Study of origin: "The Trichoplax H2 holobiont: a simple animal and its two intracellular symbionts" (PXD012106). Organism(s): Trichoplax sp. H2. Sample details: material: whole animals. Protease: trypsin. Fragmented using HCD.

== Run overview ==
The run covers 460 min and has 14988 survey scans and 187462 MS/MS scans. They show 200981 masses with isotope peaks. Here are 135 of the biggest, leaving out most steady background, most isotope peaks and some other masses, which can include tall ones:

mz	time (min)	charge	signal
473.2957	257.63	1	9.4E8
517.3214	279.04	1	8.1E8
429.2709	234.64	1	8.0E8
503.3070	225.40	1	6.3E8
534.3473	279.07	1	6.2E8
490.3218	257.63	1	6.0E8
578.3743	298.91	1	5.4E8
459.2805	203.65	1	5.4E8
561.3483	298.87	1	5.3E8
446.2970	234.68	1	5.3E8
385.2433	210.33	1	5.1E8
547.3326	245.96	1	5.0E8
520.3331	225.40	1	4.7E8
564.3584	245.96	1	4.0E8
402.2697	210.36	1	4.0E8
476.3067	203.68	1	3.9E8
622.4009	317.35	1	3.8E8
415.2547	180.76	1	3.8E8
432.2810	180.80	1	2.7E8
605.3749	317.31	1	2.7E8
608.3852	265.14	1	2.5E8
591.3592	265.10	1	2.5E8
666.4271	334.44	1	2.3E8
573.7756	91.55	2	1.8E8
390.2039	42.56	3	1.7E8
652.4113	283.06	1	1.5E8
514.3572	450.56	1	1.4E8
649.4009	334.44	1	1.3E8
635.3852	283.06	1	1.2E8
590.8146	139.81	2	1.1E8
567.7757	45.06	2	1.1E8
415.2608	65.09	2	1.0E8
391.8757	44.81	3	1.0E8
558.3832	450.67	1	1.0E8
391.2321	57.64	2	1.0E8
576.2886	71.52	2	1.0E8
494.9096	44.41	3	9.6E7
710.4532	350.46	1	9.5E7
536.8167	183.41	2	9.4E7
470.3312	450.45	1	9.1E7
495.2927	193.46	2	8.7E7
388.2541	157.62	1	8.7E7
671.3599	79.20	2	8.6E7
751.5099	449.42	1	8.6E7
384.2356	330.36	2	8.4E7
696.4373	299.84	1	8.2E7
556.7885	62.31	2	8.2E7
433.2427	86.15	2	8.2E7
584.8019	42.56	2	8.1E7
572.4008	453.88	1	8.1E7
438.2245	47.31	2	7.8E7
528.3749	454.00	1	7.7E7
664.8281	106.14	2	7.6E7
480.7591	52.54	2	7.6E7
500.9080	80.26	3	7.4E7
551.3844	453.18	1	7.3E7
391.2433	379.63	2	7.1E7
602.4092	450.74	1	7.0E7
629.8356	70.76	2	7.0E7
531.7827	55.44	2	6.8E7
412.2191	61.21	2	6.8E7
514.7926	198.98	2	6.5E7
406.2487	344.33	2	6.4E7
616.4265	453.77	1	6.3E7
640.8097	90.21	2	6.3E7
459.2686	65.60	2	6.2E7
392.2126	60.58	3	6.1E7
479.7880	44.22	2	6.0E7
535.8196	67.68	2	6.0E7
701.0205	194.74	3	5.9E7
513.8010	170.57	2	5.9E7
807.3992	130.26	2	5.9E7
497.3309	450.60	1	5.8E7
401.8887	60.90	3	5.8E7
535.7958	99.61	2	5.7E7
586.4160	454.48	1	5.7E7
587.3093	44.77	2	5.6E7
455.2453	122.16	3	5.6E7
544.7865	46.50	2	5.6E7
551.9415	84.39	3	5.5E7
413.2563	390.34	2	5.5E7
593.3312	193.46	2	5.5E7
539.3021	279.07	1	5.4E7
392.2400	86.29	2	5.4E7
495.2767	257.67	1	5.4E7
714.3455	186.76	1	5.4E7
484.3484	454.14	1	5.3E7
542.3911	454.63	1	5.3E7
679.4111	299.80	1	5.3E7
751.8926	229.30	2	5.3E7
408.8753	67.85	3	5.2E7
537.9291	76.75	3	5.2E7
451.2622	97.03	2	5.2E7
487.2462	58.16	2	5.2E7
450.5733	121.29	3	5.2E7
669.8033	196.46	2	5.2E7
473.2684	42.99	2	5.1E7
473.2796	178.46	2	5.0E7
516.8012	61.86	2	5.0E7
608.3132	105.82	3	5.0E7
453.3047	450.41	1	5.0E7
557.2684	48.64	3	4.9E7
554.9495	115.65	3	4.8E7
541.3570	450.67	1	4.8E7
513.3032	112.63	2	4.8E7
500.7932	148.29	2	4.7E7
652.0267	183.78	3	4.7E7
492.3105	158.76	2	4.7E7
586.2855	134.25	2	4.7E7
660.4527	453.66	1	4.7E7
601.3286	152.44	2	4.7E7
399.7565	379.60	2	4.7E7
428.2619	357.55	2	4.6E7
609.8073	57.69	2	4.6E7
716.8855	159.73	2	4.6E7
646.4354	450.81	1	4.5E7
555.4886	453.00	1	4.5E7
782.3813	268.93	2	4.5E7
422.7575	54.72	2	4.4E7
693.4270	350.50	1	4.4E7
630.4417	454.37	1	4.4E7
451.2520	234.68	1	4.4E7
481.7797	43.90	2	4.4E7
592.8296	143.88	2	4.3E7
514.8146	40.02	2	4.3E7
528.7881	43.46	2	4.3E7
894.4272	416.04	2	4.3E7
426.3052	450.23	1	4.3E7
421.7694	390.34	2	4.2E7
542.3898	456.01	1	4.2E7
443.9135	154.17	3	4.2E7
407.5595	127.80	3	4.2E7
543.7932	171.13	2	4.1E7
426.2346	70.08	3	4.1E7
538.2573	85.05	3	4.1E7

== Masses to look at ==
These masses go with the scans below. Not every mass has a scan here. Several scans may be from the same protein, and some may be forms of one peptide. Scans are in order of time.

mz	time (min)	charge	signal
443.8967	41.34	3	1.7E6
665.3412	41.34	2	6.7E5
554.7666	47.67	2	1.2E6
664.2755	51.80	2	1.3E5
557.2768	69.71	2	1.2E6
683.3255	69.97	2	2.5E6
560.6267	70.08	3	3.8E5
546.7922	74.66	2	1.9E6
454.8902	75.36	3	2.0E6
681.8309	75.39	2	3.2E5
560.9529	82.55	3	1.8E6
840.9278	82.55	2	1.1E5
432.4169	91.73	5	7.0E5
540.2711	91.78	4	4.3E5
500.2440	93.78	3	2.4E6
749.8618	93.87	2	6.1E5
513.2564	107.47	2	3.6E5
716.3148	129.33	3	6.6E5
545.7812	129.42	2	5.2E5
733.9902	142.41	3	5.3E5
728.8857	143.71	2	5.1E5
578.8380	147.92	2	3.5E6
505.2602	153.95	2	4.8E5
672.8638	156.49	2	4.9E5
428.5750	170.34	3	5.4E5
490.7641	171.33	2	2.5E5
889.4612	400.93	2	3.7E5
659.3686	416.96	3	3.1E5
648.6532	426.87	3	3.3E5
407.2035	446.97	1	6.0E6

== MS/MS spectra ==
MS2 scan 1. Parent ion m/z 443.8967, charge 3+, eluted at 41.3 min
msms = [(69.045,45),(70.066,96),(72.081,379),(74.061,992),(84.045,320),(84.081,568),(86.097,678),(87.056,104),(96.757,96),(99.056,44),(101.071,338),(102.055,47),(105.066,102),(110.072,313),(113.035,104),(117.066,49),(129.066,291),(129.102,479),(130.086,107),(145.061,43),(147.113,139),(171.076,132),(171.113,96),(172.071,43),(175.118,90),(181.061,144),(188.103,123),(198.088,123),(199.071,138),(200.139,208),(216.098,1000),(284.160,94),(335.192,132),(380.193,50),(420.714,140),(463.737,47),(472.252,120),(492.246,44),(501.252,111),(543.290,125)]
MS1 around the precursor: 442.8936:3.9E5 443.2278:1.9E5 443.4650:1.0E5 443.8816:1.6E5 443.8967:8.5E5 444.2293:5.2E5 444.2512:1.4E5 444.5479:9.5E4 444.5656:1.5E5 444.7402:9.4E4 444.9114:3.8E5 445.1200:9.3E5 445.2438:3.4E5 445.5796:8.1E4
Labelled peaks: 147.11 [y1 +K] | 74.06 [y1^2] | 335.19 [y3 +TS] | 472.25 [y4 +H] | 543.29 [y5 +A] | 501.25 [y10^2] | 216.10 [b2 +TN] | 129.10 [y1-H2O] | 130.09 [y1-NH3] | 420.71 [y8-NH3^2] | 463.74 [y9-H2O^2] | 492.25 [y10-H2O^2] | 198.09 [b2-H2O] | 199.07 [b2-NH3] | 188.10 [a2] | 117.07 [internal GS-CO] | 145.06 [internal GS] | 171.11 [internal IG] | 72.08 [immonium V] | 84.05 [immonium Q-NH3] | 84.08 [immonium K-NH3] | 86.10 [immonium L/I] | 87.06 [immonium N] | 101.07 [immonium Q] | 110.07 [immonium H]
Proposed peptide: TNIGSQSVAHTSK
How sure: 99%
Lower-ranked matches: nothing close
From: G-protein coupled receptors family 2 profile 2 domain-containing protein (TRIADDRAFT_57516, B3RZN3, Trichoplax adhaerens)

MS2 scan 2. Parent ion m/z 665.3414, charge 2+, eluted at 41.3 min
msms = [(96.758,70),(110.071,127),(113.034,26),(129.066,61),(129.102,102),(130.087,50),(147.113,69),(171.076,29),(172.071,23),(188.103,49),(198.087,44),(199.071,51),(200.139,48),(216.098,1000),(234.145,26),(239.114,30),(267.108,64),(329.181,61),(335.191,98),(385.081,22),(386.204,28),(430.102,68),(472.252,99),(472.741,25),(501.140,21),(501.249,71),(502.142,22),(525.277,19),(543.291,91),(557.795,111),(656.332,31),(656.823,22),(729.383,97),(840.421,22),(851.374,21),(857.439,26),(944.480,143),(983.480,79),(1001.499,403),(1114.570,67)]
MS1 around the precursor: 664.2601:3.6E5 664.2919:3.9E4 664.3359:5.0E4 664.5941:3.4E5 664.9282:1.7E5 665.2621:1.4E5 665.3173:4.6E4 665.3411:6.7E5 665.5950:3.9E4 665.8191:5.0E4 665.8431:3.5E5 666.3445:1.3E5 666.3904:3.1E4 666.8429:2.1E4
Same neutral mass as scan 1, at another charge and at about the same time. Shared peaks include that scan's b2, y1, y3, y4, y5 and y10^2.
Labelled peaks: 147.11 [y1 +K] | 234.15 [y2 +S] | 335.19 [y3 +T] | 472.25 [y4 +H] | 543.29 [y5 +A] | 729.38 [y7 +SV] | 857.44 [y8 +Q] | 944.48 [y9 +S] | 472.74 [y9^2] | 1001.50 [y10 +G] | 501.25 [y10^2] | 1114.57 [y11 +I] | 557.80 [y11^2] | 216.10 [b2 +TN] | 329.18 [b3 +I] | 386.20 [b4 +G] | 129.10 [y1-H2O] | 130.09 [y1-NH3] | 525.28 [y5-H2O] | 983.48 [y10-H2O] | 198.09 [b2-H2O] | 199.07 [b2-NH3] | 840.42 [b9-H2O] | 188.10 [a2] | 656.33 [prec-H2O^2] | 656.82 [prec-NH3^2] | 239.11 [internal HT] | 110.07 [immonium H]
Proposed peptide: TNIGSQSVAHTSK
How sure: 99%
Lower-ranked matches: nothing close
From: G-protein coupled receptors family 2 profile 2 domain-containing protein (TRIADDRAFT_57516, B3RZN3, Trichoplax adhaerens)

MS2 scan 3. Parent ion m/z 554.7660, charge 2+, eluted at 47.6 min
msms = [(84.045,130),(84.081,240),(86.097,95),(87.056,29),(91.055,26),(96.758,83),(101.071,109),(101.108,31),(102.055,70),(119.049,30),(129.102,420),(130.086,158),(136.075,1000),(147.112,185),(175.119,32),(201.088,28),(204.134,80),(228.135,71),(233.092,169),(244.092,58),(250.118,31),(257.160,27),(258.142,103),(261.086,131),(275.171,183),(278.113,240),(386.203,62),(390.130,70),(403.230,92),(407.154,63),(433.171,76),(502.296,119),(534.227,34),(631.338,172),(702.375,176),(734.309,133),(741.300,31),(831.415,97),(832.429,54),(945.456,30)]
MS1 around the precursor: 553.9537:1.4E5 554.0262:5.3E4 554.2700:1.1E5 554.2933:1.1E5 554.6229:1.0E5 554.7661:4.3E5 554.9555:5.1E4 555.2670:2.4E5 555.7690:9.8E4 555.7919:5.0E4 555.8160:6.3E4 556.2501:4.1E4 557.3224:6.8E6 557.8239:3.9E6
Labelled peaks: 147.11 [y1 +K] | 204.13 [y2 +G] | 275.17 [y3 +A] | 403.23 [y4 +Q] | 502.30 [y5 +V] | 631.34 [y6 +E] | 702.38 [y7 +A] | 831.42 [y8 +E] | 945.46 [y9 +N] | 278.11 [b2 +YN] | 407.15 [b3 +E] | 129.10 [y1-H2O] | 130.09 [y1-NH3] | 257.16 [y3-H2O] | 258.14 [y3-NH3] | 386.20 [y4-NH3] | 261.09 [b2-NH3] | 390.13 [b3-NH3] | 250.12 [a2] | 201.09 [internal EA] | 228.14 [internal VQ] | 244.09 [internal NE] | 84.05 [immonium E-H2O] | 84.08 [immonium K-NH3] | 87.06 [immonium N] | 101.07 [immonium Q] | 101.11 [immonium K] | 102.06 [immonium E] | 136.08 [immonium Y]
Proposed peptide: YNEAEVQAGK
How sure: 99%
Lower-ranked matches: nothing close
From: V-type proton ATPase subunit C (TRIADDRAFT_19844, B3RKI5, Trichoplax adhaerens)

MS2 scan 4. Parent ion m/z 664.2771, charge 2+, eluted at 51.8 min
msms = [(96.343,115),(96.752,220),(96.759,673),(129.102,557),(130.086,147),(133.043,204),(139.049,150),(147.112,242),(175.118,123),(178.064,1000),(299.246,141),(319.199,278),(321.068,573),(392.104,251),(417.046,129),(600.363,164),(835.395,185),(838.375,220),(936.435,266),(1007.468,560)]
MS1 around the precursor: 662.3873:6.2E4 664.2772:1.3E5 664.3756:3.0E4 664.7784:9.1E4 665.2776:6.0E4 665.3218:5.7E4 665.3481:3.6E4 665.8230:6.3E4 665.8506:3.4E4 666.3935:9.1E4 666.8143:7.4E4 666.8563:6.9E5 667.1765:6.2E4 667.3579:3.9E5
Labelled peaks: 147.11 [y1 +K] | 319.20 [y3 +AT] | 835.40 [y8] | 936.44 [y9 +T] | 321.07 [b2 +C[+57.0215]C[+57.0215]] | 392.10 [b3 +A] | 129.10 [y1-H2O] | 130.09 [y1-NH3] | 133.04 [a1]
Proposed peptide: C[+57.0215]C[+57.0215]ATEGC[+57.0215]GIATK
How sure: 90%
Lower-ranked matches: nothing close
From: Thyroglobulin type-1 domain-containing protein (TRIADDRAFT_61279, B3SAJ2, Trichoplax adhaerens)

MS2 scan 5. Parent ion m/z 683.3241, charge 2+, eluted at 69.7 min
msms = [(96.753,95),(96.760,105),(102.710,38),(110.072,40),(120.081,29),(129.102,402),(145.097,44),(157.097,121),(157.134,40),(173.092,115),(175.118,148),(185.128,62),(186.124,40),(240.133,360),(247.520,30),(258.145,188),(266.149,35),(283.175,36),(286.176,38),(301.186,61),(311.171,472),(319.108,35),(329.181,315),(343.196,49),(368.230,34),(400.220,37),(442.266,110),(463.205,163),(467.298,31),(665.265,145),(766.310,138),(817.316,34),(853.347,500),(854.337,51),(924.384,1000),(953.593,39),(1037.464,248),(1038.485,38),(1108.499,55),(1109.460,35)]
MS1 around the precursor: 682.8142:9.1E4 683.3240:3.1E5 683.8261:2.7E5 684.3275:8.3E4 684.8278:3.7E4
Labelled peaks: 175.12 [y1 +R] | 463.21 [y3 +C[+57.0215]Q] | 665.27 [y5 +SD] | 766.31 [y6 +T] | 853.35 [y7 +S] | 924.38 [y8 +A] | 1037.46 [y9 +I] | 1108.50 [y10 +A] | 157.10 [b2 +GV] | 258.15 [b3 +T] | 329.18 [b4 +A] | 442.27 [b5 +I] | 240.13 [b3-H2O] | 311.17 [b4-H2O] | 129.10 [a2] | 301.19 [a4] | 145.10 [internal TA-CO] | 157.13 [internal AI-CO] | 173.09 [internal TA] | 185.13 [internal AI] | 286.18 [internal TAI] | 343.20 [internal AIAS]
Proposed peptide: GVTAIASTSDC[+57.0215]QR
How sure: 99%
Lower-ranked matches: nothing close
From: Cilia- and flagella-associated protein 52 (TRIADDRAFT_53754, B3RQ27, Trichoplax adhaerens)

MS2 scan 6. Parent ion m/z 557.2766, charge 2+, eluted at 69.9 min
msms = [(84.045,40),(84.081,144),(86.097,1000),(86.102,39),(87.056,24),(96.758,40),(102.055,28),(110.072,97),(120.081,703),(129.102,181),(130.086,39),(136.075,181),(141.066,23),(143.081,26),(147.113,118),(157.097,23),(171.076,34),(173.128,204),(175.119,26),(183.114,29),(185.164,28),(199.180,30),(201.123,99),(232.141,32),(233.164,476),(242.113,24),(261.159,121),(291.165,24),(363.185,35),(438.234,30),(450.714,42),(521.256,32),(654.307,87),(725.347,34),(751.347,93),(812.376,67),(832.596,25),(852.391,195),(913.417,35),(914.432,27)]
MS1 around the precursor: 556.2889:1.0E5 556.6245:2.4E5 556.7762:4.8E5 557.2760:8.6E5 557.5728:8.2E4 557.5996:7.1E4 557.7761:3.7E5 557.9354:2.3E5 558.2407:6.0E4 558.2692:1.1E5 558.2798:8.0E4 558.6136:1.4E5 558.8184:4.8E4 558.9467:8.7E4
Labelled peaks: 147.11 [y1 +K] | 291.17 [y3 +SG] | 438.23 [y4 +F] | 654.31 [y6 +SE] | 725.35 [y7 +A] | 812.38 [y8 +S] | 913.42 [y9 +T] | 201.12 [b2 +IS] | 129.10 [y1-H2O] | 130.09 [y1-NH3] | 183.11 [b2-H2O] | 173.13 [a2] | 84.05 [immonium E-H2O] | 84.08 [immonium K-NH3] | 86.10 [immonium L/I] | 102.06 [immonium E] | 120.08 [immonium F]
Proposed peptide: ISTSASEFSGK
How sure: 99%
Lower-ranked matches: nothing close
From: G-protein coupled receptors family 2 profile 2 domain-containing protein (TRIADDRAFT_57516, B3RZN3, Trichoplax adhaerens)

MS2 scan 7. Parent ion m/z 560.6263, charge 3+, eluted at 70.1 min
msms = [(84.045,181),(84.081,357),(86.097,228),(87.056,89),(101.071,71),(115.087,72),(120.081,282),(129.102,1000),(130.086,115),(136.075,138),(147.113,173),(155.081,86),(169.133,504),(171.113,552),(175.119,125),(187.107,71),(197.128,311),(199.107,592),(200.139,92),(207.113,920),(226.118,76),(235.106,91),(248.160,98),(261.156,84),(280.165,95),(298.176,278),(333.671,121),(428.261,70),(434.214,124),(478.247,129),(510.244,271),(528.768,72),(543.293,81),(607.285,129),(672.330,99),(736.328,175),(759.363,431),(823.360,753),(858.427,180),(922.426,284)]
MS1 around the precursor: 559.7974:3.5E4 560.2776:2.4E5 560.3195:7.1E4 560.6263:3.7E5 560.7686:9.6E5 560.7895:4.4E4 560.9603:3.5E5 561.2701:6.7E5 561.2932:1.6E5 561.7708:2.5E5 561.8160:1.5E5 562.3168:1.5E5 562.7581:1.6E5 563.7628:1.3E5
Labelled peaks: 147.11 [y1 +K] | 248.16 [y2 +T] | 235.11 [b2 +SF] | 129.10 [y1-H2O] | 130.09 [y1-NH3] | 207.11 [a2] | 84.05 [immonium Q-NH3] | 84.08 [immonium K-NH3] | 87.06 [immonium N] | 101.07 [immonium Q] | 120.08 [immonium F]
Proposed peptide: SFDAKPNGQSTTVVTK
How sure: 60%
Lower-ranked matches: nothing close
From: Myeloid-derived growth factor (TRIADDRAFT_52632, B3RJH9, Trichoplax adhaerens), if the peptide is right
Probably mixed in: TPVSEDM[+15.9949]LGR (2+, m/z 560.77): 175.12 [y1] | 199.11 [b2] | 298.18 [b3] | 607.29 [y5] | 736.33 [y6] | 823.36 [y7] | 922.43 [y8]

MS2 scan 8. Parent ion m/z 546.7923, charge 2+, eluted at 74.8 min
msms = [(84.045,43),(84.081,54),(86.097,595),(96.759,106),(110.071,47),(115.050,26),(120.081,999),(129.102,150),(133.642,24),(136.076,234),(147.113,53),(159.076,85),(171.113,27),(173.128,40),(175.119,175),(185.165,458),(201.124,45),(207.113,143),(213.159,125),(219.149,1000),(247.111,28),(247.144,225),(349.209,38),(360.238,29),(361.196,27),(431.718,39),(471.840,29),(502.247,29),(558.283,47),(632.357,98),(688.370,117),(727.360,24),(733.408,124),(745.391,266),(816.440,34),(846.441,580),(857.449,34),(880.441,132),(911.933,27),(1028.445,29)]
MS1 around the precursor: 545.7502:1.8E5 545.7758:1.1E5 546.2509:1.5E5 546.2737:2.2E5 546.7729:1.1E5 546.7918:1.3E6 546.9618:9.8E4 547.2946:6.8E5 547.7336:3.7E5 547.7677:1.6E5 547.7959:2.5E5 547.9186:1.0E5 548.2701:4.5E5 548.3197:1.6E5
Labelled peaks: 175.12 [y1 +R] | 688.37 [y6] | 745.39 [y7 +G] | 846.44 [y8 +T] | 247.14 [b2 +FV] | 219.15 [a2] | 115.05 [internal GG] | 159.08 [internal TG] | 173.13 [internal VT-CO] | 201.12 [internal VT] | 84.05 [immonium Q-NH3] | 86.10 [immonium L/I] | 120.08 [immonium F]
Proposed peptide: FVTGGNQTLR
How sure: 90%
Lower-ranked matches: nothing close
From: Cilia- and flagella-associated protein 52 (TRIADDRAFT_53754, B3RQ27, Trichoplax adhaerens)

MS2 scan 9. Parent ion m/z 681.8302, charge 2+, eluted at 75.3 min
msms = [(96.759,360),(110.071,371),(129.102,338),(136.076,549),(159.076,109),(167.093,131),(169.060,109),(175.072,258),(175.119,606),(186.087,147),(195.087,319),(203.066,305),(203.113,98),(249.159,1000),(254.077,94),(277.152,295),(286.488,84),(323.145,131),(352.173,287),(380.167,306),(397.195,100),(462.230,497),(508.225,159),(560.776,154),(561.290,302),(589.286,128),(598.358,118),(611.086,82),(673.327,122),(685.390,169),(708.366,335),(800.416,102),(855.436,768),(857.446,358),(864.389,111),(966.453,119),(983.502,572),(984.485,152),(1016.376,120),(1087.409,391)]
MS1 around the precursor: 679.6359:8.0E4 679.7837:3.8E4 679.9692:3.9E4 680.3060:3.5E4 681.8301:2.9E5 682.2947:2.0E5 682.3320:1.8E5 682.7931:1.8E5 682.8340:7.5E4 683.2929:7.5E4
Labelled peaks: 175.12 [y1 +R] | 462.23 [y4 +GTE] | 561.29 [y5 +V] | 708.37 [y6 +F] | 855.44 [y7 +F] | 983.50 [y8 +Q] | 560.78 [y9^2 +H] | 589.29 [y10^2 +G] | 186.09 [b2 +GQ] | 380.17 [b4 +GH] | 508.23 [b5 +Q] | 966.45 [y8-NH3] | 169.06 [b2-NH3] | 352.17 [a4] | 159.08 [internal GT] | 167.09 [internal GH-CO] | 195.09 [internal GH] | 323.15 [internal QGH] | 110.07 [immonium H]
Proposed peptide: GQGHQFFVGTER
How sure: 99%
Lower-ranked matches: nothing close
From: Cilia- and flagella-associated protein 52 (TRIADDRAFT_53754, B3RQ27, Trichoplax adhaerens)

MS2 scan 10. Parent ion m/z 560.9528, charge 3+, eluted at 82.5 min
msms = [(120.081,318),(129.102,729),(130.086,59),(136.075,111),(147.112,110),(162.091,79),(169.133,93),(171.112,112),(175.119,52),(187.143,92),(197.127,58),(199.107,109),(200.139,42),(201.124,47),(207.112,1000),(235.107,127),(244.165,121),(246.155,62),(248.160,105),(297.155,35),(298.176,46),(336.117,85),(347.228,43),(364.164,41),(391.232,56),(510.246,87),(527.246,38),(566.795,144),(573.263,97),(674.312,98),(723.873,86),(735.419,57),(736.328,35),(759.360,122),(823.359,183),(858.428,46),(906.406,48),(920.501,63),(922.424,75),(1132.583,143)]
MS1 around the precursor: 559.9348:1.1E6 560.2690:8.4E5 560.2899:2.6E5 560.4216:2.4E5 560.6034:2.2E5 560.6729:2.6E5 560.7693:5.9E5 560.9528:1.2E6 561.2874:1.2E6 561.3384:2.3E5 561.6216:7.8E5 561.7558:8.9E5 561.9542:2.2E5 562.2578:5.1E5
Labelled peaks: 147.11 [y1 +K] | 248.16 [y2 +T] | 347.23 [y3 +V] | 735.42 [y7] | 920.50 [y9 +GQ] | 1132.58 [y11 +PN[+0.9840]] | 566.80 [y11^2] | 723.87 [y14^2 +DAK] | 235.11 [b2 +SF] | 129.10 [y1-H2O] | 130.09 [y1-NH3] | 759.36 [b15-NH3^2] | 207.11 [a2] | 200.14 [internal AK] | 201.12 [internal TV] | 120.08 [immonium F]
Proposed peptide: SFDAKPN[+0.9840]GQSTTVVTK
How sure: 85%
Lower-ranked matches: nothing close
From: Myeloid-derived growth factor (TRIADDRAFT_52632, B3RJH9, Trichoplax adhaerens)

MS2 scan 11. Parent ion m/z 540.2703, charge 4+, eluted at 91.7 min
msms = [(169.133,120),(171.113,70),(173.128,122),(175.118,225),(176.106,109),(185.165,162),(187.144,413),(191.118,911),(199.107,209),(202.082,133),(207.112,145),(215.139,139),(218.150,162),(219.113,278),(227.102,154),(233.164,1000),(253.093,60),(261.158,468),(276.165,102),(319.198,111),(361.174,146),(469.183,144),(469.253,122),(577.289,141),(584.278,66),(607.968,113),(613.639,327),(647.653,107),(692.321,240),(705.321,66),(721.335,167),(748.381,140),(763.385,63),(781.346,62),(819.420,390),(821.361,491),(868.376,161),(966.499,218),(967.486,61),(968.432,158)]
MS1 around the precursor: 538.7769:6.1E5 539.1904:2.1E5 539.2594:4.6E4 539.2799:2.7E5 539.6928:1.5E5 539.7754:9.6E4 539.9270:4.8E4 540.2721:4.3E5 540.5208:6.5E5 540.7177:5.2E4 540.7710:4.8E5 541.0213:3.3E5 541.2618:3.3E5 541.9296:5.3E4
Labelled peaks: 261.16 [y2 +NK] | 469.25 [y4 +AH] | 584.28 [y5 +D] | 721.34 [y6 +H] | 361.17 [y6^2] | 763.39 [y13^2] | 613.64 [y16^3 +PES] | 219.11 [b2 +AF] | 191.12 [a2]
Proposed peptide: AFTPESGKEIYTLHDAHNK
How sure: 90%
Lower-ranked matches: nothing close
From: Cilia- and flagella-associated protein 52 (TRIADDRAFT_53754, B3RQ27, Trichoplax adhaerens)

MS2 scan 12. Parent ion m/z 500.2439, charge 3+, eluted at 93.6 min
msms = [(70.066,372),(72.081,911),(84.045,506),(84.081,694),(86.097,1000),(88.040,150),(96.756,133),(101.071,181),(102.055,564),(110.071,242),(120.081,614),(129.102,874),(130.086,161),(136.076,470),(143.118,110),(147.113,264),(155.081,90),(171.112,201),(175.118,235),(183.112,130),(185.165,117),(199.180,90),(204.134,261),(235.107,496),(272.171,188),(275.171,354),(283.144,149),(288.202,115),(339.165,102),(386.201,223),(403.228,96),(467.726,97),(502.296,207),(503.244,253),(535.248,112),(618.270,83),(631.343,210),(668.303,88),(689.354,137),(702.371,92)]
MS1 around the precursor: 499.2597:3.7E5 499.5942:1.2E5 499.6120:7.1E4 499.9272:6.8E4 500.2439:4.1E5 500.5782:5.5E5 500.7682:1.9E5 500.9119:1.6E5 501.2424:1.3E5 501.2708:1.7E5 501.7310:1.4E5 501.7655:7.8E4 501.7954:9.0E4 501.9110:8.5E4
Compared with scan 3, this peptide measures about 390.19 Da heavier. Shared peaks include that scan's y1, y2, y3, y4, y5, y6 and y7. Shifted by that mass: that scan's b2 to 668.30 (b5 here).
Labelled peaks: 147.11 [y1 +K] | 204.13 [y2 +G] | 275.17 [y3 +A] | 403.23 [y4 +Q] | 502.30 [y5 +V] | 631.34 [y6 +E] | 702.37 [y7 +A] | 668.30 [b5] | 129.10 [y1-H2O] | 130.09 [y1-NH3] | 386.20 [y4-NH3] | 88.04 [a1] | 235.11 [a2] | 535.25 [internal KYNE] | 72.08 [immonium V] | 84.05 [immonium E-H2O] | 84.08 [immonium K-NH3] | 101.07 [immonium Q] | 102.06 [immonium E] | 120.08 [immonium F] | 136.08 [immonium Y]
Proposed peptide: DFKYNEAEVQAGK
How sure: 99%
Lower-ranked matches: nothing close
From: V-type proton ATPase subunit C (TRIADDRAFT_19844, B3RKI5, Trichoplax adhaerens)

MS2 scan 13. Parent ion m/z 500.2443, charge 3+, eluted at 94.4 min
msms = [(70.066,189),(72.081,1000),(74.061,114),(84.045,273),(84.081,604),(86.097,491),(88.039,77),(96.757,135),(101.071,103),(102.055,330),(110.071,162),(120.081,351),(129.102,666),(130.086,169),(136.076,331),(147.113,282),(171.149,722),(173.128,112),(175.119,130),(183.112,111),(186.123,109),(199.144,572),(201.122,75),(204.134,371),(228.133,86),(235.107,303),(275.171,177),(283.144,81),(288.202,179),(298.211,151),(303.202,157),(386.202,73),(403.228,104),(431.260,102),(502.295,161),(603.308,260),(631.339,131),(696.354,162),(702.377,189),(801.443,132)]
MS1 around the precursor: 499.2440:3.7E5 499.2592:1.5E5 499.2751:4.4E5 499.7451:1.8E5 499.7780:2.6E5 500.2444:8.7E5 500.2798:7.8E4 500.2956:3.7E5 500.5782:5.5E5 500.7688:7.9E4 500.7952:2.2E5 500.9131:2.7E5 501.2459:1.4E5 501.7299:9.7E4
The same precursor as scan 12. The peaks in common include that scan's y1, y2, y3, y4, y5, y6 and y7.
Labelled peaks: 147.11 [y1 +K] | 74.06 [y1^2] | 204.13 [y2 +G] | 275.17 [y3 +A] | 403.23 [y4 +Q] | 502.30 [y5 +V] | 631.34 [y6 +E] | 702.38 [y7 +A] | 129.10 [y1-H2O] | 130.09 [y1-NH3] | 186.12 [y2-H2O] | 386.20 [y4-NH3] | 88.04 [a1] | 235.11 [a2] | 72.08 [immonium V] | 84.05 [immonium E-H2O] | 84.08 [immonium K-NH3] | 101.07 [immonium Q] | 102.06 [immonium E] | 120.08 [immonium F] | 136.08 [immonium Y]
Proposed peptide: DFKYNEAEVQAGK
How sure: 99%
Lower-ranked matches: nothing close
From: V-type proton ATPase subunit C (TRIADDRAFT_19844, B3RKI5, Trichoplax adhaerens)

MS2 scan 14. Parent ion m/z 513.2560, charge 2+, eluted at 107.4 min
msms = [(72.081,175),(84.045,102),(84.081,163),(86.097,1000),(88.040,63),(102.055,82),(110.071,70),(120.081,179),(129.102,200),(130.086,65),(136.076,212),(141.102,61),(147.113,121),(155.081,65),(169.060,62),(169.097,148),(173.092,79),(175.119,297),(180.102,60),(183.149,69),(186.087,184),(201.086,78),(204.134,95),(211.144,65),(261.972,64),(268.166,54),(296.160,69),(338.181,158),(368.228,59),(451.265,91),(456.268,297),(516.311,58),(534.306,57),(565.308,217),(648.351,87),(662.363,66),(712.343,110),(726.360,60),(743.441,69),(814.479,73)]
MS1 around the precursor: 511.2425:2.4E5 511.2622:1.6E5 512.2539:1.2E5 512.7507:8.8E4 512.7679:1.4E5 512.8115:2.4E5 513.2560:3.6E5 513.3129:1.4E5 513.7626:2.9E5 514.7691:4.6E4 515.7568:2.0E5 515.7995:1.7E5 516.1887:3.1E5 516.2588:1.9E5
Labelled peaks: 175.12 [y1 +R] | 338.18 [y2 +Y] | 451.27 [y3 +L] | 565.31 [y4 +N] | 712.34 [y5 +M[+15.9949]] | 201.09 [b2 +EA] | 296.16 [b3-H2O] | 102.06 [a1] | 173.09 [a2] | 84.05 [immonium E-H2O] | 86.10 [immonium L/I] | 136.08 [immonium Y]
Proposed peptide: EALM[+15.9949]NLYR
How sure: 99%
Lower-ranked matches: nothing close
From: V-type proton ATPase subunit C (TRIADDRAFT_19844, B3RKI5, Trichoplax adhaerens)

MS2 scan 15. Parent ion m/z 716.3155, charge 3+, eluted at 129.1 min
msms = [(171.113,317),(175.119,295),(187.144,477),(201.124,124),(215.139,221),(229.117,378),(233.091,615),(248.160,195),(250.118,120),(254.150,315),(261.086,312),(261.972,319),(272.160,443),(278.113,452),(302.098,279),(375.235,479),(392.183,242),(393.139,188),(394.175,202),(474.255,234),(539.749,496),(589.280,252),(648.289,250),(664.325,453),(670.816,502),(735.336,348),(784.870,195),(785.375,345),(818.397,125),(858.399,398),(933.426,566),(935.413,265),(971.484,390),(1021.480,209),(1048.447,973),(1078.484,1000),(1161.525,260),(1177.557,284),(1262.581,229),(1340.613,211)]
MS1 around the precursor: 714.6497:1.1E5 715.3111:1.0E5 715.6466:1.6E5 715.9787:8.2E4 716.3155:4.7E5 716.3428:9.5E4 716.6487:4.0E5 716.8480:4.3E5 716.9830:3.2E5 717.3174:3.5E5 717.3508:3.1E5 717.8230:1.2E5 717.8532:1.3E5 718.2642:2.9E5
Labelled peaks: 175.12 [y1 +R] | 375.24 [y3 +IS] | 664.33 [y6 +SSD] | 858.40 [y8 +GH] | 1078.48 [y10 +GY] | 539.75 [y10^2] | 1177.56 [y11 +V] | 589.28 [y11^2] | 1340.61 [y12 +Y] | 670.82 [y12^2] | 735.34 [y13^2 +E] | 784.87 [y14^2 +V] | 935.41 [y17^2 +DGE] | 278.11 [b2 +YN] | 393.14 [b3 +D] | 261.09 [b2-NH3] | 250.12 [a2] | 201.12 [internal IS] | 229.12 [internal EV] | 302.10 [internal DGE] | 392.18 [internal VEY] | 785.38 [y14^2+i]
Proposed peptide: YNDGEVEYVGYGHSSDISR
How sure: 99%
Lower-ranked matches: nothing close
From: Cilia- and flagella-associated protein 52 (TRIADDRAFT_53754, B3RQ27, Trichoplax adhaerens)

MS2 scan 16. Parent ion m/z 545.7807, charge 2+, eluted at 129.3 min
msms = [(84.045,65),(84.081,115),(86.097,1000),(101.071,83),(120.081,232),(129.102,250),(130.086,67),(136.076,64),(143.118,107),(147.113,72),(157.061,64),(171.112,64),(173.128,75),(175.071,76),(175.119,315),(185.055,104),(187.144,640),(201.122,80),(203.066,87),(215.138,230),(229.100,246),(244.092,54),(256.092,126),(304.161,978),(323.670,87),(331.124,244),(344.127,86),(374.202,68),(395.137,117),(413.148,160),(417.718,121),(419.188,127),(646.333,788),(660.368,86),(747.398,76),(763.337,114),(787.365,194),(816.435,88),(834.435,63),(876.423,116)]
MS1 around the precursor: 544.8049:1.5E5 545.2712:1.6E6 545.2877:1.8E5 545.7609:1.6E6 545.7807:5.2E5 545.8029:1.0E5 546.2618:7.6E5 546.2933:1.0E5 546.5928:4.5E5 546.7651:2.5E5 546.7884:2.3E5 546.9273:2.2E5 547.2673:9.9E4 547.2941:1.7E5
Labelled peaks: 147.11 [y1 +K] | 763.34 [y7] | 876.42 [y8 +I] | 215.14 [b2 +TI] | 129.10 [y1-H2O] | 130.09 [y1-NH3] | 187.14 [a2] | 84.08 [immonium K-NH3] | 86.10 [immonium L/I]
Proposed peptide: TIISGWNDGK
How sure: 90%
Lower-ranked matches: nothing close
From: Cilia- and flagella-associated protein 52 (TRIADDRAFT_53754, B3RQ27, Trichoplax adhaerens)

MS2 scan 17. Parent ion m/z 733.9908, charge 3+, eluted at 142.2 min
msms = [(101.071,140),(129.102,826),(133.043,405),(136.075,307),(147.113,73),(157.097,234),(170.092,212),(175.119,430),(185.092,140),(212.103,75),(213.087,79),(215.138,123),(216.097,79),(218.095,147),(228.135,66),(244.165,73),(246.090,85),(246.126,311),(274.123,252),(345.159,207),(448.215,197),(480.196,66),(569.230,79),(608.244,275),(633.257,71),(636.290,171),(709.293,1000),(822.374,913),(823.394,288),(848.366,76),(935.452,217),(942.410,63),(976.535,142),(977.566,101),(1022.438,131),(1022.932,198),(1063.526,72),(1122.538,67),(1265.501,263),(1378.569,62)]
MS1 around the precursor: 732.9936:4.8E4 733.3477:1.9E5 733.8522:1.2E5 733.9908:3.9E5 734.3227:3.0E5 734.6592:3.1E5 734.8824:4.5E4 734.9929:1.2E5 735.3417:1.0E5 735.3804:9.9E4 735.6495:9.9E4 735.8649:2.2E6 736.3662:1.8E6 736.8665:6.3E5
Labelled peaks: 175.12 [y1 +R] | 448.22 [y4 +GTD] | 608.24 [y5 +C[+57.0215]] | 709.29 [y6 +T] | 822.37 [y7 +I] | 935.45 [y8 +I] | 1063.53 [y9 +Q] | 942.41 [y15^2] | 1022.44 [y16^2 +C[+57.0215]] | 157.10 [b2 +GV] | 480.20 [b4 +C[+57.0215]Y] | 636.29 [b5 +R] | 848.37 [b7 +PD] | 569.23 [b9^2 +EC[+57.0215]] | 1265.50 [b10 +Q] | 633.26 [b10^2] | 1378.57 [b11 +I] | 216.10 [y4-NH3^2] | 129.10 [a2] | 185.09 [internal PD-CO] | 213.09 [internal PD] | 215.14 [internal IT] | 101.07 [immonium Q] | 133.04 [immonium C(cam)] | 136.08 [immonium Y] | 1022.93 [y16^2+i]
Proposed peptide: GVC[+57.0215]YRPDEC[+57.0215]QIITC[+57.0215]GTDR
How sure: 99%
Lower-ranked matches: nothing close
From: Cilia- and flagella-associated protein 52 (TRIADDRAFT_53754, B3RQ27, Trichoplax adhaerens)

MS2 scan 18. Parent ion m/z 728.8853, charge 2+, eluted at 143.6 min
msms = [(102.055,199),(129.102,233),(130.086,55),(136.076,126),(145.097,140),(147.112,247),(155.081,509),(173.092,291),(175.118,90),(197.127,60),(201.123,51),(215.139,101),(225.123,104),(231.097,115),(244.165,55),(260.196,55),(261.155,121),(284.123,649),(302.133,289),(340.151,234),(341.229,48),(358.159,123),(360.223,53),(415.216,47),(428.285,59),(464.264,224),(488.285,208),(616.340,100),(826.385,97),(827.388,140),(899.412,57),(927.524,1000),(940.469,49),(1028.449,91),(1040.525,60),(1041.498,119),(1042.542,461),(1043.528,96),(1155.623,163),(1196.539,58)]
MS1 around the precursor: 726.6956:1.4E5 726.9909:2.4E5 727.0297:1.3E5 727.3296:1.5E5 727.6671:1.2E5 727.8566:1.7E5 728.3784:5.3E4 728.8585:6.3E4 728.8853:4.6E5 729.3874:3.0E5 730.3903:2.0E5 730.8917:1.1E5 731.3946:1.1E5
Labelled peaks: 147.11 [y1 +K] | 261.16 [y2 +N] | 360.22 [y3 +V] | 488.29 [y5 +GA] | 616.34 [y6 +Q] | 927.52 [y9 +PTL] | 464.26 [y9^2] | 1042.54 [y10 +D] | 1155.62 [y11 +L] | 173.09 [b2 +AT] | 302.13 [b3 +E] | 415.22 [b4 +L] | 129.10 [y1-H2O] | 130.09 [y1-NH3] | 155.08 [b2-H2O] | 284.12 [b3-H2O] | 145.10 [a2] | 197.13 [internal TL-H2O] | 215.14 [internal TL] | 231.10 [internal TE] | 340.15 [internal ELD-H2O] | 358.16 [internal ELD] | 102.06 [immonium E]
Proposed peptide: ATELDPTLQGAVNK
How sure: 99%
Lower-ranked matches: nothing close
From: AIP/AIPL N-terminal FKBP-type PPIase domain-containing protein (TRIADDRAFT_59051, B3S4E0, Trichoplax adhaerens)

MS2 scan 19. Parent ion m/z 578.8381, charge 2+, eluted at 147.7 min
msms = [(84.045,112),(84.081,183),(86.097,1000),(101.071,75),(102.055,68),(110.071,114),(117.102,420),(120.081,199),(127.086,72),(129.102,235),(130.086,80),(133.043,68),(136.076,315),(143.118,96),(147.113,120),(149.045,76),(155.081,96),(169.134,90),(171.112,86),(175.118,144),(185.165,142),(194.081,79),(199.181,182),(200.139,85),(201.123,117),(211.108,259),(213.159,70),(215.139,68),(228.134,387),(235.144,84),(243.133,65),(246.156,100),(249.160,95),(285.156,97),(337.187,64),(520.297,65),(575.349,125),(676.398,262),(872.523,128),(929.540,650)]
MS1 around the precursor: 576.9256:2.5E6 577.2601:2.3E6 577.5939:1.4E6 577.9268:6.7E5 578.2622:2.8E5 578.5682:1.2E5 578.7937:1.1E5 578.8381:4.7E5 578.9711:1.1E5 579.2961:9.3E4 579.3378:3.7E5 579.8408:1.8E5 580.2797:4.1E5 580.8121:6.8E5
Labelled peaks: 175.12 [y1 +R] | 575.35 [y5] | 676.40 [y6 +T] | 872.52 [y8 +PV] | 929.54 [y9 +G] | 228.13 [b2 +VQ] | 285.16 [b3 +G] | 520.30 [y10-H2O^2] | 211.11 [b2-NH3] | 200.14 [a2] | 127.09 [internal GP-CO] | 155.08 [internal GP] | 201.12 [internal VT] | 84.05 [immonium Q-NH3] | 86.10 [immonium L/I] | 101.07 [immonium Q]
Proposed peptide: VQGPVTSISLR
How sure: 99%
Lower-ranked matches: nothing close
From: Cilia- and flagella-associated protein 52 (TRIADDRAFT_53754, B3RQ27, Trichoplax adhaerens)

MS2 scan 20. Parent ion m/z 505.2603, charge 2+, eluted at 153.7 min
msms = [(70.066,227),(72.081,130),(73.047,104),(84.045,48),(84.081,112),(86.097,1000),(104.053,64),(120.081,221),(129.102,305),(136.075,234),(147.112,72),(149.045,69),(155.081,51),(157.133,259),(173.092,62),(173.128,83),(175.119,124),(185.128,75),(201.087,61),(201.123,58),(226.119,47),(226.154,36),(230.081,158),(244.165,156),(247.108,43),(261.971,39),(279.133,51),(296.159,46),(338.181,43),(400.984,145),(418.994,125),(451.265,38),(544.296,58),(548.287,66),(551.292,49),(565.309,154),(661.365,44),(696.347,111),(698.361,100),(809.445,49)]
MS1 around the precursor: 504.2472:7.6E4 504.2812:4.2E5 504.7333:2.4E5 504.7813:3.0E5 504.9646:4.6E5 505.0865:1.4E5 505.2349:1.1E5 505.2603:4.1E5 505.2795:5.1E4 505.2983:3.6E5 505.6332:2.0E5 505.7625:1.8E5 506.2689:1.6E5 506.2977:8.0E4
Relative to scan 14, this peptide measures about 15.99 Da lighter. The peaks in common include scan 14's b2, y1, y2, y3 and y4. Moved by the same mass: that scan's y5 to 696.35.
Labelled peaks: 175.12 [y1 +R] | 338.18 [y2 +Y] | 451.27 [y3 +L] | 565.31 [y4 +N] | 696.35 [y5 +M] | 201.09 [b2 +EA] | 548.29 [y4-NH3] | 296.16 [b3-H2O] | 173.09 [a2] | 157.13 [internal AL-CO] | 185.13 [internal AL] | 84.05 [immonium E-H2O] | 86.10 [immonium L/I] | 104.05 [immonium M] | 136.08 [immonium Y]
Proposed peptide: EALMNLYR
How sure: 99%
Lower-ranked matches: nothing close
From: V-type proton ATPase subunit C (TRIADDRAFT_19844, B3RKI5, Trichoplax adhaerens)

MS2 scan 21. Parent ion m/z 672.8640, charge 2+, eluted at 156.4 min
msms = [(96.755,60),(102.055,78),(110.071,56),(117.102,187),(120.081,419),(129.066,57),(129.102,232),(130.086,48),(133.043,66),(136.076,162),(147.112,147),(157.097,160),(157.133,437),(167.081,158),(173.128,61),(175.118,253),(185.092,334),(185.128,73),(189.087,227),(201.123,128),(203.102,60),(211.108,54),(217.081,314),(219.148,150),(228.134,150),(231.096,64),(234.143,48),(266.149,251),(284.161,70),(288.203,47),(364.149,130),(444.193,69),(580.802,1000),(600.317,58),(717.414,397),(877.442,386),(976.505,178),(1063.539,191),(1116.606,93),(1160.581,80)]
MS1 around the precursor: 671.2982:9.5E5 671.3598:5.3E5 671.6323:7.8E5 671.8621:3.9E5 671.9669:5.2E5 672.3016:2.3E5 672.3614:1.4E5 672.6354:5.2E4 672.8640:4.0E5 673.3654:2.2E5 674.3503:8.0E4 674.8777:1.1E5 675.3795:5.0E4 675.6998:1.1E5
Labelled peaks: 147.11 [y1 +K] | 234.14 [y2 +S] | 717.41 [y7] | 877.44 [y8 +C[+57.0215]] | 976.51 [y9 +V] | 1063.54 [y10 +S] | 1160.58 [y11 +P] | 580.80 [y11^2] | 185.13 [b2 +AI] | 129.10 [y1-H2O] | 130.09 [y1-NH3] | 157.13 [a2] | 157.10 [internal PS-CO] | 167.08 [internal PS-H2O] | 185.09 [internal PS] | 189.09 [internal TS] | 203.10 [internal TT] | 266.15 [internal PSV-H2O] | 284.16 [internal PSV] | 133.04 [immonium C(cam)]
Proposed peptide: AIPSVC[+57.0215]PLATTSK
How sure: 99%
Lower-ranked matches: nothing close
From: GPI transamidase component PIG-T (TRIADDRAFT_23458, B3RVN0, Trichoplax adhaerens)

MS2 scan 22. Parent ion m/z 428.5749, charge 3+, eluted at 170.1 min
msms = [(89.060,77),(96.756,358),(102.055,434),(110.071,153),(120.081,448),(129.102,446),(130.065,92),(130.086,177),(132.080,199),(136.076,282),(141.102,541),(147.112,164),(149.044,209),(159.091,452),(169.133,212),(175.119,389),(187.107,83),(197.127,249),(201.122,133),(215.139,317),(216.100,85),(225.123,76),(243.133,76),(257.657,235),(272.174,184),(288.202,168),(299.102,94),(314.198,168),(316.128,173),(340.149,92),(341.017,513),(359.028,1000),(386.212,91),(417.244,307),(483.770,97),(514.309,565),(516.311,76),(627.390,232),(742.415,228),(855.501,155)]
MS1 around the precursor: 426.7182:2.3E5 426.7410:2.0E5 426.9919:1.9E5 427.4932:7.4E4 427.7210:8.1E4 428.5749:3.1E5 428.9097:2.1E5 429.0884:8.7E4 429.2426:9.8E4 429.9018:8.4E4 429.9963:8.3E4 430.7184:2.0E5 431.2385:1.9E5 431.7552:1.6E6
Labelled peaks: 147.11 [y1 +K] | 514.31 [y4 +PNR] | 257.66 [y4^2] | 627.39 [y5 +L] | 314.20 [y5^2] | 742.42 [y6 +D] | 855.50 [y7 +L] | 129.10 [y1-H2O] | 130.09 [y1-NH3] | 483.77 [y8-H2O^2] | 272.17 [a2] | 102.06 [immonium E] | 159.09 [immonium W]
Proposed peptide: IWELDLPNRK
How sure: 98%
Lower-ranked matches: nothing close
From: Cilia- and flagella-associated protein 52 (TRIADDRAFT_53754, B3RQ27, Trichoplax adhaerens)

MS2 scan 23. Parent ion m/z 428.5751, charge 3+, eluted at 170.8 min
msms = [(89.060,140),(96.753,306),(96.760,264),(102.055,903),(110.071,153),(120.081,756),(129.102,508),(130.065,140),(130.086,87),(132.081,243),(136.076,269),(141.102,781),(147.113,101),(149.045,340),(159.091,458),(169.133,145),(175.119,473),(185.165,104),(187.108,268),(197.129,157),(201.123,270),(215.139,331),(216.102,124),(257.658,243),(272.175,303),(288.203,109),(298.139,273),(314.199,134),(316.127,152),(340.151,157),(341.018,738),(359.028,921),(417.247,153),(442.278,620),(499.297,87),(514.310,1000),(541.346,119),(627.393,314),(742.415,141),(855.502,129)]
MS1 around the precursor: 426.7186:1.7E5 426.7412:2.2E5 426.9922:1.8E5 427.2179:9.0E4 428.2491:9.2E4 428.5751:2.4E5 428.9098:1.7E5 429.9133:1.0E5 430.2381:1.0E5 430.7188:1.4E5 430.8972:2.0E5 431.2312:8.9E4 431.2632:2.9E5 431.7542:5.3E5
Same precursor as scan 22. The peaks in common include that scan's y1, y4, y4^2, y5, y5^2, y6 and y7.
Labelled peaks: 147.11 [y1 +K] | 514.31 [y4 +PNR] | 257.66 [y4^2] | 627.39 [y5 +L] | 314.20 [y5^2] | 742.42 [y6 +D] | 855.50 [y7 +L] | 129.10 [y1-H2O] | 130.09 [y1-NH3] | 272.18 [a2] | 102.06 [immonium E] | 159.09 [immonium W]
Proposed peptide: IWELDLPNRK
How sure: 99%
Lower-ranked matches: nothing close
From: Cilia- and flagella-associated protein 52 (TRIADDRAFT_53754, B3RQ27, Trichoplax adhaerens)

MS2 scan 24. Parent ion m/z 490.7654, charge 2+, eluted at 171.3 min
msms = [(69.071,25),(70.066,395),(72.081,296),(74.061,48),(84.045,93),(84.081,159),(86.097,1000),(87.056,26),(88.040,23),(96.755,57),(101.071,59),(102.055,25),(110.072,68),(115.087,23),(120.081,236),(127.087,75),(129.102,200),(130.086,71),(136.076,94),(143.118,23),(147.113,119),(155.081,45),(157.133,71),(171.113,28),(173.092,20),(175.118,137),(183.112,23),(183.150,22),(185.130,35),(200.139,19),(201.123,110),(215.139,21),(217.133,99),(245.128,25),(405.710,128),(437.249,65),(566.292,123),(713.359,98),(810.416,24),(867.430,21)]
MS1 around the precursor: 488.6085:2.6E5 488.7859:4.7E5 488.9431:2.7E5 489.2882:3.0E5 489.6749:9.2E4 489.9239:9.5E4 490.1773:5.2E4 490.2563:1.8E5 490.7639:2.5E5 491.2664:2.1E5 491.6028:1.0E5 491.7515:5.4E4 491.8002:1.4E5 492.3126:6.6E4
Labelled peaks: 175.12 [y1 +R] | 437.25 [y3 +VY] | 566.29 [y4 +E] | 713.36 [y5 +F] | 810.42 [y6 +P] | 405.71 [y6^2] | 867.43 [y7 +G] | 171.11 [b2 +IG] | 143.12 [a2] | 127.09 [internal GP-CO] | 155.08 [internal GP] | 217.13 [internal PF-CO] | 245.13 [internal PF] | 70.07 [immonium P] | 72.08 [immonium V] | 84.05 [immonium E-H2O] | 86.10 [immonium L/I] | 102.06 [immonium E] | 120.08 [immonium F] | 136.08 [immonium Y]
Proposed peptide: IGPFEVYR
How sure: 99%
Lower-ranked matches: nothing close
From: G-protein coupled receptors family 2 profile 2 domain-containing protein (TRIADDRAFT_57516, B3RZN3, Trichoplax adhaerens)

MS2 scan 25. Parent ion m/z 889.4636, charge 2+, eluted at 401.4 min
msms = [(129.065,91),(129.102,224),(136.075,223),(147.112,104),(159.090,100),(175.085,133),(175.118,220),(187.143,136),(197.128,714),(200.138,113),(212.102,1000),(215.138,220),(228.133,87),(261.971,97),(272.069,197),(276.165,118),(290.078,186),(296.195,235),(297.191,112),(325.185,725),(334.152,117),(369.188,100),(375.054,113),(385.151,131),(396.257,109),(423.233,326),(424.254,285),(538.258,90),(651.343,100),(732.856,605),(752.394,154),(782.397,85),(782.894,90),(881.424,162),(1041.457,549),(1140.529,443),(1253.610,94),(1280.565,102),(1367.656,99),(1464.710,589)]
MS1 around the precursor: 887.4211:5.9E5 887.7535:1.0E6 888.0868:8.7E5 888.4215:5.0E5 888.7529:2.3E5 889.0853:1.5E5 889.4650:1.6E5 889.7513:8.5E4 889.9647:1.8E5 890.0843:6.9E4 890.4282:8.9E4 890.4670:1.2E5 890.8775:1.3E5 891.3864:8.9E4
Labelled peaks: 175.12 [y1 +R] | 276.17 [y2 +T] | 423.23 [y3 +F] | 538.26 [y4 +D] | 651.34 [y5 +I] | 752.39 [y6 +T] | 881.42 [y7 +E] | 1041.46 [y8 +C[+57.0215]] | 1140.53 [y9 +V] | 1253.61 [y10 +I] | 1367.66 [y11 +N] | 1464.71 [y12 +P] | 732.86 [y12^2] | 782.40 [y13^2 +V] | 215.14 [b2 +IT] | 197.13 [b2-H2O] | 296.20 [b3-H2O] | 187.14 [a2] | 200.14 [internal NI-CO] | 212.10 [internal PN] | 228.13 [internal NI] | 272.07 [internal C[+57.0215]E-H2O] | 290.08 [internal C[+57.0215]E] | 325.19 [internal PNI] | 424.25 [internal VPNI] | 782.89 [y13^2+i]
Proposed peptide: ITVPNIVC[+57.0215]ETIDFTR
How sure: 99%
Lower-ranked matches: nothing close
From: Cilia- and flagella-associated protein 52 (TRIADDRAFT_53754, B3RQ27, Trichoplax adhaerens)

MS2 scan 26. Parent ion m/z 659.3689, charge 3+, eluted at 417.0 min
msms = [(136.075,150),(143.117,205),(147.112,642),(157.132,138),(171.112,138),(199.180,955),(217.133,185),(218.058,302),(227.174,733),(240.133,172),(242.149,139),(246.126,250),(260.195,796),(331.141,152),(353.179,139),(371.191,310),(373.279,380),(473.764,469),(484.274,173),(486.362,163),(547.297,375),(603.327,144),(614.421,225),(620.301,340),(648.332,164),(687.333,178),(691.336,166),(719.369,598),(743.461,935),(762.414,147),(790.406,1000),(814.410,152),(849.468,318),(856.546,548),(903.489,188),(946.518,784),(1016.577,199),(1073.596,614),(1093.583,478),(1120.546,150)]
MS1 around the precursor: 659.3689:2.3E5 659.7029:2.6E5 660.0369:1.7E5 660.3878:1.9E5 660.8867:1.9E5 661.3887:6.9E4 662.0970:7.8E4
Labelled peaks: 147.11 [y1 +K] | 260.20 [y2 +L] | 373.28 [y3 +L] | 486.36 [y4 +L] | 614.42 [y5 +Q] | 743.46 [y6 +E] | 856.55 [y7 +I] | 1016.58 [y8 +C[+57.0215]] | 1073.60 [y9 +G] | 620.30 [b6] | 719.37 [b7 +V] | 790.41 [b8 +A] | 903.49 [b9 +L] | 1120.55 [b11 +GC[+57.0215]] | 762.41 [a8] | 143.12 [internal AV-CO] | 171.11 [internal AV] | 199.18 [internal LL-CO] | 218.06 [internal GC[+57.0215]] | 227.17 [internal LL] | 242.15 [internal QL] | 331.14 [internal LGC[+57.0215]] | 353.18 [internal IEQ-H2O] | 371.19 [internal IEQ] | 484.27 [internal IEQL] | 136.08 [immonium Y]
Proposed peptide: AADKYAVALGC[+57.0215]IEQLLLK
How sure: 99%
Lower-ranked matches: nothing close
From: AIP/AIPL N-terminal FKBP-type PPIase domain-containing protein (TRIADDRAFT_59051, B3S4E0, Trichoplax adhaerens)

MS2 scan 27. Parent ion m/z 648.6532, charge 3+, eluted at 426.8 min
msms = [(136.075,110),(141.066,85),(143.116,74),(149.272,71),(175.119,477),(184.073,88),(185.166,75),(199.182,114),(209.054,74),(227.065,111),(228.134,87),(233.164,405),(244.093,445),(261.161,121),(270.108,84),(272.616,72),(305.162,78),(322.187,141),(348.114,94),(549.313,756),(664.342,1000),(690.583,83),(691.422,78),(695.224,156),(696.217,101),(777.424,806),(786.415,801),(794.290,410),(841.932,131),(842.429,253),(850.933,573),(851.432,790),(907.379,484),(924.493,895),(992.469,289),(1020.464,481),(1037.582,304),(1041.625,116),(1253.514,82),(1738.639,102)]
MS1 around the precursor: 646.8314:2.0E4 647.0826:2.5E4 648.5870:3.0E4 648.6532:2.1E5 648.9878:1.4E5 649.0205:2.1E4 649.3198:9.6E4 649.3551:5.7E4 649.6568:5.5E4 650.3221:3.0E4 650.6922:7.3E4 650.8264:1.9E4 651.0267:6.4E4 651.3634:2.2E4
Labelled peaks: nothing assigned
Proposed peptide: not identified

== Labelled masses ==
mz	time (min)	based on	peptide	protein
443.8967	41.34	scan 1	TNIGSQSVAHTSK	G-protein coupled receptors family 2 profile 2 domain-containing protein (B3RZN3)
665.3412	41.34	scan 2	TNIGSQSVAHTSK	G-protein coupled receptors family 2 profile 2 domain-containing protein (B3RZN3)
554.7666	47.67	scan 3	YNEAEVQAGK	V-type proton ATPase subunit C (B3RKI5)
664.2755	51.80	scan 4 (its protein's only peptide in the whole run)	C[+57.0215]C[+57.0215]ATEGC[+57.0215]GIATK	Thyroglobulin type-1 domain-containing protein (B3SAJ2) (rests on one peptide)
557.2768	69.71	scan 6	ISTSASEFSGK	G-protein coupled receptors family 2 profile 2 domain-containing protein (B3RZN3)
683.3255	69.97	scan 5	GVTAIASTSDC[+57.0215]QR	Cilia- and flagella-associated protein 52 (B3RQ27)
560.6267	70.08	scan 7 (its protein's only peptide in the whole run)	SFDAKPNGQSTTVVTK (uncertain)	Myeloid-derived growth factor (B3RJH9), if the peptide is right (rests on one peptide)
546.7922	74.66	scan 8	FVTGGNQTLR	Cilia- and flagella-associated protein 52 (B3RQ27)
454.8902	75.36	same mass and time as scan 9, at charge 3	GQGHQFFVGTER	Cilia- and flagella-associated protein 52 (B3RQ27)
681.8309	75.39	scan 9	GQGHQFFVGTER	Cilia- and flagella-associated protein 52 (B3RQ27)
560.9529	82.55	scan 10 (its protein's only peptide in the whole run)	SFDAKPN[+0.9840]GQSTTVVTK	Myeloid-derived growth factor (B3RJH9) (rests on one peptide)
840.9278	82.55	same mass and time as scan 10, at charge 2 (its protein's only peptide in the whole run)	SFDAKPN[+0.9840]GQSTTVVTK	Myeloid-derived growth factor (B3RJH9) (rests on one peptide)
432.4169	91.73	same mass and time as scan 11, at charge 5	AFTPESGKEIYTLHDAHNK	Cilia- and flagella-associated protein 52 (B3RQ27)
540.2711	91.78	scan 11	AFTPESGKEIYTLHDAHNK	Cilia- and flagella-associated protein 52 (B3RQ27)
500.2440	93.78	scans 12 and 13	DFKYNEAEVQAGK	V-type proton ATPase subunit C (B3RKI5)
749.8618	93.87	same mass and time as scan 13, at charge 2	DFKYNEAEVQAGK	V-type proton ATPase subunit C (B3RKI5)
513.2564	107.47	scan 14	EALM[+15.9949]NLYR	V-type proton ATPase subunit C (B3RKI5)
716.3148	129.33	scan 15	YNDGEVEYVGYGHSSDISR	Cilia- and flagella-associated protein 52 (B3RQ27)
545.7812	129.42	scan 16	TIISGWNDGK	Cilia- and flagella-associated protein 52 (B3RQ27)
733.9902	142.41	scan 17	GVC[+57.0215]YRPDEC[+57.0215]QIITC[+57.0215]GTDR	Cilia- and flagella-associated protein 52 (B3RQ27)
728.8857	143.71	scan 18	ATELDPTLQGAVNK	AIP/AIPL N-terminal FKBP-type PPIase domain-containing protein (B3S4E0)
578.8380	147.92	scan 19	VQGPVTSISLR	Cilia- and flagella-associated protein 52 (B3RQ27)
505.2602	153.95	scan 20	EALMNLYR	V-type proton ATPase subunit C (B3RKI5)
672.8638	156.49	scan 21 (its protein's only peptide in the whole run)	AIPSVC[+57.0215]PLATTSK	GPI transamidase component PIG-T (B3RVN0) (rests on one peptide)
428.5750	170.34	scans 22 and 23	IWELDLPNRK	Cilia- and flagella-associated protein 52 (B3RQ27)
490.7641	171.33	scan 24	IGPFEVYR	G-protein coupled receptors family 2 profile 2 domain-containing protein (B3RZN3)
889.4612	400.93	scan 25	ITVPNIVC[+57.0215]ETIDFTR	Cilia- and flagella-associated protein 52 (B3RQ27)
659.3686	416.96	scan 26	AADKYAVALGC[+57.0215]IEQLLLK	AIP/AIPL N-terminal FKBP-type PPIase domain-containing protein (B3S4E0)
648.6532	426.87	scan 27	unlabelled	-
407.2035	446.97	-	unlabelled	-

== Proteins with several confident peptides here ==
- Scans 1, 2, 6 and 24: 3 peptides of G-protein coupled receptors family 2 profile 2 domain-containing protein (TRIADDRAFT_57516, B3RZN3, Trichoplax adhaerens). These scans cover residues 108-115, 419-429 and 434-446 of its 487 residues.
- Scans 3, 12, 13, 14 and 20: 3 peptides of V-type proton ATPase subunit C (TRIADDRAFT_19844, B3RKI5, Trichoplax adhaerens). These scans cover residues 247-259 and 330-337 of its 379 residues.
- Scans 5, 8, 9, 11, 15, 16, 17, 19, 22, 23 and 25: 10 peptides of Cilia- and flagella-associated protein 52 (TRIADDRAFT_53754, B3RQ27, Trichoplax adhaerens). These scans cover residues 171-190, 291-313, 372-386, 390-399, 402-433, 509-526 and 575-593 of its 622 residues.
- Scans 18 and 26: 2 peptides of AIP/AIPL N-terminal FKBP-type PPIase domain-containing protein (TRIADDRAFT_59051, B3S4E0, Trichoplax adhaerens). These scans cover residues 191-208 and 284-297 of its 324 residues.